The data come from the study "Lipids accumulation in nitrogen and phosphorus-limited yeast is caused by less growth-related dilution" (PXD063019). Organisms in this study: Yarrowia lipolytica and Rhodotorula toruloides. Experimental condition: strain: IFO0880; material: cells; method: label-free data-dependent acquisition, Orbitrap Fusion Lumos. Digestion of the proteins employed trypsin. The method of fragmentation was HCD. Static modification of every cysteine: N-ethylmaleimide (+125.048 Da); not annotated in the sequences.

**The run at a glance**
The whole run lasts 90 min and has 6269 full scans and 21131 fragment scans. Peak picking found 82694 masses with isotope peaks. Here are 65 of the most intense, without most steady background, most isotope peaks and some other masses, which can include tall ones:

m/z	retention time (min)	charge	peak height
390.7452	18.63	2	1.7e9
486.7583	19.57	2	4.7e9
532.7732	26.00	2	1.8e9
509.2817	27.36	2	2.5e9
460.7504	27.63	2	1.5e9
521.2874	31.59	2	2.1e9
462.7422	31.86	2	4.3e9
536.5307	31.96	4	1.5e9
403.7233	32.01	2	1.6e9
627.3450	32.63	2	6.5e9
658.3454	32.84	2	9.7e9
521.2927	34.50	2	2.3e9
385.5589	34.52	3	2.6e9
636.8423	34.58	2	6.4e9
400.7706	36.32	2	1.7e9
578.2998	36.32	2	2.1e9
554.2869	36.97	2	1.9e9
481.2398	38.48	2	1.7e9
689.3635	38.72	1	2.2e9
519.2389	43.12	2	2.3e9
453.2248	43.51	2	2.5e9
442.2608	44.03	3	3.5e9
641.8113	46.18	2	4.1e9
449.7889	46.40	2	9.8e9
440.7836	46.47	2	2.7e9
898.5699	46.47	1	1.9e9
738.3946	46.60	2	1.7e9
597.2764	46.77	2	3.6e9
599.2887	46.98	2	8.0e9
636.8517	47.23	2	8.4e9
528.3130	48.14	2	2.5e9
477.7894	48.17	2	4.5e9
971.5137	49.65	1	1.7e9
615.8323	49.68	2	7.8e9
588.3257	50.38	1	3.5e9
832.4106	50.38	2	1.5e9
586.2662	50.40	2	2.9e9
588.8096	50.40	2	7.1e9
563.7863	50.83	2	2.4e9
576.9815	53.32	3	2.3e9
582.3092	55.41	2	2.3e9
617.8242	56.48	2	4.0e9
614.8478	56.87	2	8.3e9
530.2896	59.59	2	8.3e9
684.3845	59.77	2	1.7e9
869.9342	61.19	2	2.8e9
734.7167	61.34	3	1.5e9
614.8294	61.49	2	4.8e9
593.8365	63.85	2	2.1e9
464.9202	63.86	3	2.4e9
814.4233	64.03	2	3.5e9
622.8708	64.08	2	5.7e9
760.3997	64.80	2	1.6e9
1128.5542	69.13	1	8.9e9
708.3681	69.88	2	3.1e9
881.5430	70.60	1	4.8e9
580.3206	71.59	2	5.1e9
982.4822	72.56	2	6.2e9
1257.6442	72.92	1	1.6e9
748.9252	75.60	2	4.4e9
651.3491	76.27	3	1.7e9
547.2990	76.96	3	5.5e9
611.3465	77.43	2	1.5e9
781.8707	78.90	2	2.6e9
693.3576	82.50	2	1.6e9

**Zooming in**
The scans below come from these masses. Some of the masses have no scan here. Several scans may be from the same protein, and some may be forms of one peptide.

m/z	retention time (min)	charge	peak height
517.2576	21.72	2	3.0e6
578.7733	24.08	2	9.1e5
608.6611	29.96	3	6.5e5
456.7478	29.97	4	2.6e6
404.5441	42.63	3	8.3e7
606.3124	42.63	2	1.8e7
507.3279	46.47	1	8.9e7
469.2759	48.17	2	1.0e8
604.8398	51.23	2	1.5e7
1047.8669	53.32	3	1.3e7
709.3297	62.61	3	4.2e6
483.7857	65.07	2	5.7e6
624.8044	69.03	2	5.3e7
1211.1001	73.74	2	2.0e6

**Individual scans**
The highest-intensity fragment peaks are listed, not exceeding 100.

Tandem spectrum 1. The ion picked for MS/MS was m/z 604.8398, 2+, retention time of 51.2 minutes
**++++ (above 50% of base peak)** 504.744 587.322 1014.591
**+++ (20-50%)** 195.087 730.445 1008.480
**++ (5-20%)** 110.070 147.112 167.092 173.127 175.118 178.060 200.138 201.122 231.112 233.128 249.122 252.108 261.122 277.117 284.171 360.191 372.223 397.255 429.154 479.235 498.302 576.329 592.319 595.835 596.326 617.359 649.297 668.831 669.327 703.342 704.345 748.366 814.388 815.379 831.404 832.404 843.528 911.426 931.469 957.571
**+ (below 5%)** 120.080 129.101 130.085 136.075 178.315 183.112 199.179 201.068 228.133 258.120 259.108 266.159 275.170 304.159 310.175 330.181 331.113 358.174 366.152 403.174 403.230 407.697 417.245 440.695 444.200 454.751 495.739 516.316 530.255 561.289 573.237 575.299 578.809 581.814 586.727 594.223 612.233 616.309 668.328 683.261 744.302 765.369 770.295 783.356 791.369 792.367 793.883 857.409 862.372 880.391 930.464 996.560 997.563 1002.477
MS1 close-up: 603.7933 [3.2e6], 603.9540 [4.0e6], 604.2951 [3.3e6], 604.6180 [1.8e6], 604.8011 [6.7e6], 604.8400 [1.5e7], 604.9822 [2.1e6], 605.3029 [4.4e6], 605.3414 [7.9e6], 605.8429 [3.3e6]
Peptide: GHGNLITVLER (confident)
Interpreted peaks: immonium H (110.07), a_2 (167.09), y_1 (175.12), b_2 (195.09), b_3 (252.11), y_2 (304.16), b_4 (366.15), y_3 (417.25), b_5 (479.24), y_4-H2O (498.30), y_4 (516.32), y_10++ (576.33), b_6 (592.32), parent-H2O++ (595.84), parent-NH3++ (596.33), y_5 (617.36), y_6 (730.45), y_7 (843.53), y_8 (957.57), y_9-NH3 (997.56), y_9 (1014.59)

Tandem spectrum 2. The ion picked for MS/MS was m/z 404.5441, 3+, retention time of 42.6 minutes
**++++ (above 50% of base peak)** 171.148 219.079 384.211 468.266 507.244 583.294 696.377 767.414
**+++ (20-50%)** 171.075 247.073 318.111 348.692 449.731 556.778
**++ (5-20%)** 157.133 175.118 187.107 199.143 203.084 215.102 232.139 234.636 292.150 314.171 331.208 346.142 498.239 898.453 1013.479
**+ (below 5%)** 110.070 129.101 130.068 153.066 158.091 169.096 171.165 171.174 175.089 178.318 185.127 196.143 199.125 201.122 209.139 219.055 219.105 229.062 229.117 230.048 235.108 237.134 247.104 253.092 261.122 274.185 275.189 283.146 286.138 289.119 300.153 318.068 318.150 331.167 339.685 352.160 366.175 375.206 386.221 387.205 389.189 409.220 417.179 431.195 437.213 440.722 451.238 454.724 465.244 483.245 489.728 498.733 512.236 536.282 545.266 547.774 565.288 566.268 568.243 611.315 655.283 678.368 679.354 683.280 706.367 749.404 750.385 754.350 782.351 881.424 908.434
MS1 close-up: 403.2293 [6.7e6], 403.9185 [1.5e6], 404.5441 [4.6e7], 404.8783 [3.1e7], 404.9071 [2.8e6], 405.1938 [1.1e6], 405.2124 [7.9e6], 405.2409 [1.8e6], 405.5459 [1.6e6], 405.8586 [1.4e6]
Peptide: VVDMALDHVGR (confident)
Interpreted peaks: immonium H (110.07), AL-CO internal (157.13), y_1-NH3 (158.09), a_2 (171.15), MA-CO internal (175.09), y_1 (175.12), AL internal (185.13), VD-CO internal (187.11), b_2 (199.14), LD-CO internal (201.12), MA internal (203.08), HV-CO internal (209.14), VD internal (215.10), DM-CO internal (219.08), LD internal (229.12), y_2 (232.14), y_4++ (234.64), HV internal (237.13), DM internal (247.07), DH internal (253.09), y_5-H2O++ (283.15), y_5++ (292.15), ALD internal (300.15), b_3 (314.17), DMA internal (318.11), y_3 (331.21), y_6-H2O++ (339.69), VDM internal (346.14), y_6++ (348.69), DHV internal (352.16), LDH internal (366.18), y_7-H2O++ (375.21), y_7++ (384.21), VDMA internal (417.18), DMAL internal (431.20), ALDH internal (437.21), y_8-H2O++ (440.72), y_8++ (449.73), y_4-NH3 (451.24), LDHV internal (465.24), y_4 (468.27), b_5-H2O (498.24), y_9-NH3++ (498.73), y_9++ (507.24), y_10-H2O++ (547.77), y_10++ (556.78), y_5-H2O (565.29), y_5-NH3 (566.27), y_5 (583.29), b_6-H2O (611.32), y_6-H2O (678.37), y_6-NH3 (679.35), y_6 (696.38), y_7-H2O (749.40), y_7-NH3 (750.39), y_7 (767.41), b_8 (881.42), y_8 (898.45), y_9 (1013.48)

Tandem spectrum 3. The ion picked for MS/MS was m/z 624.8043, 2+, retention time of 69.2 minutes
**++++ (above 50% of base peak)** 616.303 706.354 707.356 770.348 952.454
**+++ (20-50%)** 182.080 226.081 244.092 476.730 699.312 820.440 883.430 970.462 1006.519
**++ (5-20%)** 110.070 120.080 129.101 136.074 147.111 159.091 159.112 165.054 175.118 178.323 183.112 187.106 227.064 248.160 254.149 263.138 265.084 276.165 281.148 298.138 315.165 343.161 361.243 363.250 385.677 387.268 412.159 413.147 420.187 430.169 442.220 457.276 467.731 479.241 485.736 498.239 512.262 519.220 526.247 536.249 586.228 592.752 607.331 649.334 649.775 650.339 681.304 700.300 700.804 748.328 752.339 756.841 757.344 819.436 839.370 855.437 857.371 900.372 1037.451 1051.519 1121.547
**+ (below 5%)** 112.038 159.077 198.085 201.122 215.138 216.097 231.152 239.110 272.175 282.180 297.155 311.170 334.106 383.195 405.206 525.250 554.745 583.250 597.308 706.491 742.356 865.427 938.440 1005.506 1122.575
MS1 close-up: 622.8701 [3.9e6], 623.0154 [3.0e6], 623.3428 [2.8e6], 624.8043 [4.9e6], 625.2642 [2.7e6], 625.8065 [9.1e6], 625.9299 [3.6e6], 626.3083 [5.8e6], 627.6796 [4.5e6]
Peptide: QDWIGIMETR (confident)
Interpreted peaks: immonium W (159.09), y_1 (175.12), a_2 (216.10), b_2-H2O (226.08), b_2-NH3 (227.06), b_2 (244.09), y_2 (276.17), y_3 (405.21), b_3-H2O (412.16), b_3-NH3 (413.15), b_3 (430.17), y_4-NH3 (519.22), y_4 (536.25), b_5-NH3 (583.25), y_5 (649.33), y_6 (706.35), y_7 (819.44), y_8 (1005.51)

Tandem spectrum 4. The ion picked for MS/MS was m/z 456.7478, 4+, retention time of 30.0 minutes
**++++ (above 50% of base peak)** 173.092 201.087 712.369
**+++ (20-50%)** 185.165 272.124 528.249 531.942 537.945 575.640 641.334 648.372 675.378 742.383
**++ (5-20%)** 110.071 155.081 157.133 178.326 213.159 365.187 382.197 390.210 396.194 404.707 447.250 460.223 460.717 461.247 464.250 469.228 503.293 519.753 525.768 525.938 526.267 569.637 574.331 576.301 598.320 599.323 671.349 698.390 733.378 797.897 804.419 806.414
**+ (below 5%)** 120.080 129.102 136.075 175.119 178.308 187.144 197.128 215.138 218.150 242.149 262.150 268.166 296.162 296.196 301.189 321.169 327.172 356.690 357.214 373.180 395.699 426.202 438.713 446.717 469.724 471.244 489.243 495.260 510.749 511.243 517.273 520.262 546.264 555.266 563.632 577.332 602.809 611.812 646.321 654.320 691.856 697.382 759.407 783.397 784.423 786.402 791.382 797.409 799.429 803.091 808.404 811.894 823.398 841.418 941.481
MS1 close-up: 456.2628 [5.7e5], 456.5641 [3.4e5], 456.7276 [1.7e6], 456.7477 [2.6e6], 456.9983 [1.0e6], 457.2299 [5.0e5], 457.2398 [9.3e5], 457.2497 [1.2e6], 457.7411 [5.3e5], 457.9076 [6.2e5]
Peptide: VIQTLRGDHETALQSR (confident)
Interpreted peaks: immonium H (110.07), y_1 (175.12), a_2 (185.17), b_2 (213.16), y_2 (262.15), y_3-NH3 (373.18), y_3 (390.21), y_8++ (471.24), y_13+++ (495.26), y_4 (503.29), y_9-H2O++ (519.75), y_14+++ (537.95), y_5 (574.33), y_15+++ (575.64), y_6 (675.38), y_12++ (691.86), y_13-H2O++ (733.38), y_13++ (742.38), y_7-H2O (786.40), y_14-H2O++ (797.41), y_14-NH3++ (797.90), y_7 (804.42), y_14++ (806.41), y_8 (941.48)

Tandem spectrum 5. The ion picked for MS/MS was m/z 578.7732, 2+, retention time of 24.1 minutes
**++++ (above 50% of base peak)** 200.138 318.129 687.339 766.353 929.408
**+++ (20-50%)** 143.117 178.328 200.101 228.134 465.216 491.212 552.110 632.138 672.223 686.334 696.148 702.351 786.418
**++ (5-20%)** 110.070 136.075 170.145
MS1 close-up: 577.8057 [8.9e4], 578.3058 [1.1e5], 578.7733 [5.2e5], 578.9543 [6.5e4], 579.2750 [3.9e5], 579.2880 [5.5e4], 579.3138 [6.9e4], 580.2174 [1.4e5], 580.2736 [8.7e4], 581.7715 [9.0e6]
Peptide: no reliable match

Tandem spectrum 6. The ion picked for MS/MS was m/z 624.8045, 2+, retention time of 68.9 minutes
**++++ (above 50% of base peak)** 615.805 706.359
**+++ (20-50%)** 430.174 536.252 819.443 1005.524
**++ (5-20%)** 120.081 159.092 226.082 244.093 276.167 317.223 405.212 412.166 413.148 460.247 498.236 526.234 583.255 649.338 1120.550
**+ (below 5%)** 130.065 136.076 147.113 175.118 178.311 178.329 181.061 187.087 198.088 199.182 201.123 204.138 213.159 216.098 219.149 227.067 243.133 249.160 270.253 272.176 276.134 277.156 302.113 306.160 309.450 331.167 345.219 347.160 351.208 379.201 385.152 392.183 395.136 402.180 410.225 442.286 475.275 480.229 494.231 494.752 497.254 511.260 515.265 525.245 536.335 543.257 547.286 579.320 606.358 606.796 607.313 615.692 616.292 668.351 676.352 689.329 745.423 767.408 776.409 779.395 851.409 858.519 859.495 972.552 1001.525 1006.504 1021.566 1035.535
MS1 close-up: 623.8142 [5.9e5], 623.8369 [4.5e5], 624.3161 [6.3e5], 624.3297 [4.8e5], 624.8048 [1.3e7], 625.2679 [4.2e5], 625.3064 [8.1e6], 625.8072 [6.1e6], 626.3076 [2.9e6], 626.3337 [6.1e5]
The same precursor as scan 3 and at about the same time. The peaks in common include that scan's y_1, y_2, y_3, y_4, y_5, y_6, y_7 and y_8.
Peptide: QDWIGIMETR (confident)
Interpreted peaks: immonium W (159.09), y_1 (175.12), a_2 (216.10), b_2-H2O (226.08), b_2-NH3 (227.07), b_2 (244.09), y_2 (276.17), DW internal (302.11), a_3 (402.18), y_3 (405.21), y_7++ (410.23), b_3-H2O (412.17), b_3-NH3 (413.15), b_3 (430.17), y_8-NH3++ (494.75), a_4 (515.27), b_4-H2O (525.25), b_4-NH3 (526.23), y_4 (536.25), b_4 (543.26), b_5-NH3 (583.26), parent-H2O++ (615.81), parent-NH3++ (616.29), y_5 (649.34), y_6-NH3 (689.33), y_6 (706.36), y_7 (819.44), y_8 (1005.52), y_9 (1120.55)

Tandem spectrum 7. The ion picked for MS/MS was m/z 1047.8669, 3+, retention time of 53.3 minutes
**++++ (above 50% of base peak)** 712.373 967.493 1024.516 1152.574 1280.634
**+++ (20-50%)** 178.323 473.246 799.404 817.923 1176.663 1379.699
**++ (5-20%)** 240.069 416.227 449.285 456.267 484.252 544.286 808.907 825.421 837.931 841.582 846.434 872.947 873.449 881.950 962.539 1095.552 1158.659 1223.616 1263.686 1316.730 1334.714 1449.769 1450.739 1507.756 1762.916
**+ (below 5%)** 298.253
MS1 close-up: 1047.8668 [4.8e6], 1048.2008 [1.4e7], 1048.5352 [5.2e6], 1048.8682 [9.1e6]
Peptide: IVVHPVSETTLSADNAGAVGAGAGPASPAAGPSGR (confident)
Interpreted peaks: y_4 (416.23), b_4 (449.29), y_5 (473.25), y_11++ (484.25), y_6 (544.29), y_8 (712.37), y_9 (799.40), b_16-H2O++ (808.91), b_16++ (817.92), b_17-NH3++ (837.93), b_17++ (846.43), b_18-H2O++ (872.95), b_18-NH3++ (873.45), b_18++ (881.95), b_9 (962.54), y_11 (967.49), y_12 (1024.52), y_13 (1095.55), y_14 (1152.57), b_11-H2O (1158.66), b_11 (1176.66), y_15 (1223.62), b_12 (1263.69), y_16 (1280.63), b_13-H2O (1316.73), b_13 (1334.71), y_17 (1379.70), b_14 (1449.77), y_18 (1450.74), y_19 (1507.76), b_18 (1762.92)

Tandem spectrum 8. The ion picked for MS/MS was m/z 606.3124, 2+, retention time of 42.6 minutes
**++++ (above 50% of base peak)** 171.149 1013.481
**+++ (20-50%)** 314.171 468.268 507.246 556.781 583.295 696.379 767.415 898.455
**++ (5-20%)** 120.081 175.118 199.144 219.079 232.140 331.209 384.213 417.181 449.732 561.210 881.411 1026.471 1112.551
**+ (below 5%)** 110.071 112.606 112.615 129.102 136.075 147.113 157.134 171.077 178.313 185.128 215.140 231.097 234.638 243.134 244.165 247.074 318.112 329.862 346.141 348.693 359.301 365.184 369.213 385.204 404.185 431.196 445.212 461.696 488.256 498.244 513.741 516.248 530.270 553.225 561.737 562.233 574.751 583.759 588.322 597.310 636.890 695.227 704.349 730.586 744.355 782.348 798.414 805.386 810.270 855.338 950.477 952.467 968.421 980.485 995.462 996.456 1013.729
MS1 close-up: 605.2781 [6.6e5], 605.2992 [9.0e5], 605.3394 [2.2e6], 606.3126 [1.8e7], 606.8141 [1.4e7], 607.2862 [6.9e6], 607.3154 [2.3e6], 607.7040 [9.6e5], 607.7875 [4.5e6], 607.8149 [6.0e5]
Same neutral mass as scan 2, at another charge and at about the same time. Recurring here: scan 2's y_6++, y_7, y_7++, y_8, y_8++, y_9, y_9++ and y_10++.
Peptide: VVDMALDHVGR (confident)
Interpreted peaks: immonium H (110.07), AL-CO internal (157.13), a_2 (171.15), y_1 (175.12), AL internal (185.13), b_2 (199.14), DM-CO internal (219.08), y_2 (232.14), DM internal (247.07), b_3 (314.17), DMA internal (318.11), y_3 (331.21), VDM internal (346.14), y_6++ (348.69), y_7++ (384.21), VDMA internal (417.18), DMAL internal (431.20), b_4 (445.21), y_8++ (449.73), y_4 (468.27), a_5 (488.26), y_9++ (507.25), b_5 (516.25), y_10++ (556.78), y_5 (583.30), parent-H2O++ (597.31), y_6 (696.38), b_7 (744.36), y_7 (767.42), b_8 (881.41), y_8 (898.46), b_9 (980.49), y_9-NH3 (996.46), y_9 (1013.48), y_10 (1112.55)

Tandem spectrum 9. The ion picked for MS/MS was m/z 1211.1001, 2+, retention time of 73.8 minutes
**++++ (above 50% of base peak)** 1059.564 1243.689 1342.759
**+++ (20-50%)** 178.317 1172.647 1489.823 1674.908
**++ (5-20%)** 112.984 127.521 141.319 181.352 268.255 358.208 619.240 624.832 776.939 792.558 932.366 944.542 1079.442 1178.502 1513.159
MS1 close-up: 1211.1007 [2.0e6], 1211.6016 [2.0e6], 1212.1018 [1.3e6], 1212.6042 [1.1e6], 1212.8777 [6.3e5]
Peptide: TMEQEQGQFVAIDTGTTLIGGPK (probable)
Interpreted peaks: y_4 (358.21), b_5 (619.24), b_8 (932.37), y_10 (944.54), y_11 (1059.56), b_9 (1079.44), y_12 (1172.65), b_10 (1178.50), y_13 (1243.69), y_14 (1342.76), y_15 (1489.82), y_17 (1674.91)

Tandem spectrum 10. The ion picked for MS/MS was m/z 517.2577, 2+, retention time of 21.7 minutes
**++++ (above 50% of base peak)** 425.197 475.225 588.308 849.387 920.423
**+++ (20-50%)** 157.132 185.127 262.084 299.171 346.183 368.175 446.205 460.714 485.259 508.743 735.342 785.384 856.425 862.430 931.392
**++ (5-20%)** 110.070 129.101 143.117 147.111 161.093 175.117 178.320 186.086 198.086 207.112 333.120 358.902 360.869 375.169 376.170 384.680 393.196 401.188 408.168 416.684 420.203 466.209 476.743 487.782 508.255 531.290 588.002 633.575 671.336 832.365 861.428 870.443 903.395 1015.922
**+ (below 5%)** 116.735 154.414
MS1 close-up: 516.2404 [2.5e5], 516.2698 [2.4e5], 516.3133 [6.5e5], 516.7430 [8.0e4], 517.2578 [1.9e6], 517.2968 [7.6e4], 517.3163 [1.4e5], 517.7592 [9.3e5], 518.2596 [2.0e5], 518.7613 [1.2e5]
Peptide: IANM[+15.9949]LEGNR (confident)
Interpreted peaks: a_2 (157.13), y_1 (175.12), b_2 (185.13), AN internal (186.09), NM[+15.9949] internal (262.08), b_3 (299.17), ANM[+15.9949] internal (333.12), y_3 (346.18), y_6++ (368.18), NM[+15.9949]L internal (375.17), y_7-CH4SO++ (393.20), y_7-NH3++ (416.68), y_7++ (425.20), b_4 (446.21), y_8++ (460.71), y_4 (475.23), parent-CH4SO++ (485.26), parent-H2O++ (508.26), parent-NH3++ (508.74), y_5 (588.31), y_6 (735.34), y_7-CH4SO (785.38), y_7-NH3 (832.37), y_7 (849.39), y_8-CH4SO (856.43), y_8-NH3 (903.40), y_8 (920.42)

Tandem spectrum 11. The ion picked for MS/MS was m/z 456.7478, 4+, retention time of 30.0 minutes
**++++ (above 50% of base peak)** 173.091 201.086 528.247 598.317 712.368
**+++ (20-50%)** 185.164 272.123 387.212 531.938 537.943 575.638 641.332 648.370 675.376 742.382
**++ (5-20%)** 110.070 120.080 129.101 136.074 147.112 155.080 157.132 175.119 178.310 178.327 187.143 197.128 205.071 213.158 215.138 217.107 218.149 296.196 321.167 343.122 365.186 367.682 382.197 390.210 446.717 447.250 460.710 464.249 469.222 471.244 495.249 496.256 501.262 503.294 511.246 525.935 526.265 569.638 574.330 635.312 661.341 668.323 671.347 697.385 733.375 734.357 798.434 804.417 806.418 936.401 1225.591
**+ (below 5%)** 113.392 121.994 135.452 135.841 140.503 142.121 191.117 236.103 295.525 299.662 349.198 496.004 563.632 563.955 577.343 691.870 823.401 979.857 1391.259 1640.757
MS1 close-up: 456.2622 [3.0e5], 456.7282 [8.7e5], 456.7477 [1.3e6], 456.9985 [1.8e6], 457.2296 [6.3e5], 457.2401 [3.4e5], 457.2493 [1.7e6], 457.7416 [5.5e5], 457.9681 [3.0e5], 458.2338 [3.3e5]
The same precursor as scan 4 and at about the same time. Shared peaks include that scan's y_7, y_8++, y_12++, y_13++, y_13+++, y_14++, y_14+++ and y_15+++.
Peptide: VIQTLRGDHETALQSR (confident)
Interpreted peaks: immonium H (110.07), y_1 (175.12), a_2 (185.16), b_2 (213.16), y_3 (390.21), y_8++ (471.24), y_13+++ (495.25), y_4 (503.29), y_14+++ (537.94), y_5 (574.33), y_15+++ (575.64), y_11++ (635.31), b_12++ (661.34), y_6 (675.38), y_12++ (691.87), y_13-H2O++ (733.38), y_13++ (742.38), y_7 (804.42), y_14++ (806.42)

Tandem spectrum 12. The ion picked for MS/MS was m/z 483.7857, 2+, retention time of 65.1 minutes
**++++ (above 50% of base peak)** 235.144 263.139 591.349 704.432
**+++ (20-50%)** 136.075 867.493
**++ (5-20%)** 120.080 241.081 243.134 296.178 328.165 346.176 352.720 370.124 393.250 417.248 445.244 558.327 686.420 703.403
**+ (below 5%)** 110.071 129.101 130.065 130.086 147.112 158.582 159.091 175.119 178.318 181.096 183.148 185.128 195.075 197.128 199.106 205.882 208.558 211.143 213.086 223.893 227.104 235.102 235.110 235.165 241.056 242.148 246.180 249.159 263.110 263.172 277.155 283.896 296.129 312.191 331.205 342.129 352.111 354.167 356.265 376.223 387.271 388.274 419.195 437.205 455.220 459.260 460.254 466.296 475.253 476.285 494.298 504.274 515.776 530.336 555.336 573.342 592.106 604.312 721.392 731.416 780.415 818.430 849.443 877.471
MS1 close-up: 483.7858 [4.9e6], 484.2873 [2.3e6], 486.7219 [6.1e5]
Peptide: VYLPTFVK (confident)
Interpreted peaks: immonium F (120.08), y_1-H2O (129.10), y_1-NH3 (130.09), immonium Y (136.08), y_1 (147.11), PT-H2O internal (181.10), LP-CO internal (183.15), PT internal (199.11), LP internal (211.14), a_2 (235.14), y_2 (246.18), YL-CO internal (249.16), b_2 (263.14), YL internal (277.16), y_5++ (296.18), LPT internal (312.19), PTF-H2O internal (328.17), PTF internal (346.18), y_6++ (352.72), b_3 (376.22), y_3 (393.25), PTFV internal (445.24), LPTF internal (459.26), YLPT internal (475.25), y_4-H2O (476.29), y_4 (494.30), y_5-H2O (573.34), y_5 (591.35), y_6-H2O (686.42), y_6 (704.43), b_6 (721.39), y_7 (867.49)

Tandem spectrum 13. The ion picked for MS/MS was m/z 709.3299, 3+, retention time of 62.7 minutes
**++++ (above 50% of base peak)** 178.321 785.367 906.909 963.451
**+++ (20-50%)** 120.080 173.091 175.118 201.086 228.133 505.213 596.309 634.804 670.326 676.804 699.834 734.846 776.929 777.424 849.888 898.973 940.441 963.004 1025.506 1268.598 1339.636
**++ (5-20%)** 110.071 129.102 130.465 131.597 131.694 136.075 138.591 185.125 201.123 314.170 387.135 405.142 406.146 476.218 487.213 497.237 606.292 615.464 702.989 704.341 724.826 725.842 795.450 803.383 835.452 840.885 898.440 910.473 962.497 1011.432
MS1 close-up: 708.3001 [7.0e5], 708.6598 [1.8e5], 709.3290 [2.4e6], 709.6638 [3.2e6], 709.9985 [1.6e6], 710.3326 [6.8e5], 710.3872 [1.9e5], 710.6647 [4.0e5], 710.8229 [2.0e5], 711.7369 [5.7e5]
Peptide: AEINETEAGWDDLEHLQR (confident)
Interpreted peaks: immonium H (110.07), a_2 (173.09), y_1 (175.12), b_2 (201.09), IN internal (228.13), b_3 (314.17), y_9++ (606.29), y_10++ (634.80), y_11++ (670.33), y_12-H2O++ (725.84), y_12++ (734.85), y_13++ (785.37), y_6 (795.45), y_14-H2O++ (840.89), y_14++ (849.89), y_15++ (906.91), y_7 (910.47), y_16++ (963.45), y_8 (1025.51), y_10 (1268.60), y_11 (1339.64)

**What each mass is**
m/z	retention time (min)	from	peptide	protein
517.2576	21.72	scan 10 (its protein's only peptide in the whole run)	IANM[+15.9949]LEGNR	Ribosome assembly factor mrt4 (A0A0K3C3U1) (rests on one peptide)
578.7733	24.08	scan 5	not assigned	-
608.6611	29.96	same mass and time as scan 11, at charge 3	VIQTLRGDHETALQSR	BY PROTMAP: gi|472587622|gb|EMS25118.1| kinesin family member 4/7/21/27 [Rhodosporidium toruloides NP11] gi|647398671|emb|CDR42794.1| RHTO0S07e04192g1_1 [Rhodosporidium toruloides] (A0A0K3CKY8)
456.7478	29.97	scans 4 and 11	VIQTLRGDHETALQSR	BY PROTMAP: gi|472587622|gb|EMS25118.1| kinesin family member 4/7/21/27 [Rhodosporidium toruloides NP11] gi|647398671|emb|CDR42794.1| RHTO0S07e04192g1_1 [Rhodosporidium toruloides] (A0A0K3CKY8)
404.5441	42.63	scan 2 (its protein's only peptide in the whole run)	VVDMALDHVGR	Arginase (A0A511KEV7) (rests on one peptide)
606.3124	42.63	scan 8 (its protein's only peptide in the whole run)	VVDMALDHVGR	Arginase (A0A511KEV7) (rests on one peptide)
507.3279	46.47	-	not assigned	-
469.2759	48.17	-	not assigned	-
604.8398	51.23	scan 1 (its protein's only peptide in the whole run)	GHGNLITVLER	FAD dependent oxidoreductase (A0A2S9ZYL6) (rests on one peptide)
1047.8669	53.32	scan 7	IVVHPVSETTLSADNAGAVGAGAGPASPAAGPSGR	BY PROTMAP: gi|472587622|gb|EMS25118.1| kinesin family member 4/7/21/27 [Rhodosporidium toruloides NP11] gi|647398671|emb|CDR42794.1| RHTO0S07e04192g1_1 [Rhodosporidium toruloides] (A0A0K3CKY8)
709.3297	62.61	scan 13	AEINETEAGWDDLEHLQR	BY PROTMAP: gi|472587622|gb|EMS25118.1| kinesin family member 4/7/21/27 [Rhodosporidium toruloides NP11] gi|647398671|emb|CDR42794.1| RHTO0S07e04192g1_1 [Rhodosporidium toruloides] (A0A0K3CKY8)
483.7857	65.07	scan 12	VYLPTFVK	Cation-transporting ATPase (A0A2T0A679)
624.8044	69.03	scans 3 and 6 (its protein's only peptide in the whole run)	QDWIGIMETR	FGENESH: predicted gene_3.195 protein (A0A0K3CAJ1) (rests on one peptide)
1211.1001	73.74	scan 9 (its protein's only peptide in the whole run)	TMEQEQGQFVAIDTGTTLIGGPK	Aspartic peptidase domain-containing protein (A0A0K3CCM9) (rests on one peptide)

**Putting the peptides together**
- Scans 4, 7, 11 and 13: 3 peptides of BY PROTMAP: gi|472587622|gb|EMS25118.1| kinesin family member 4/7/21/27 [Rhodosporidium toruloides NP11] gi|647398671|emb|CDR42794.1| RHTO0S07e04192g1_1 [Rhodosporidium toruloides] (FGENESH: predicted gene_7.112, A0A0K3CKY8). These scans cover residues 53-87, 463-480 and 1455-1470 of its 2243 residues.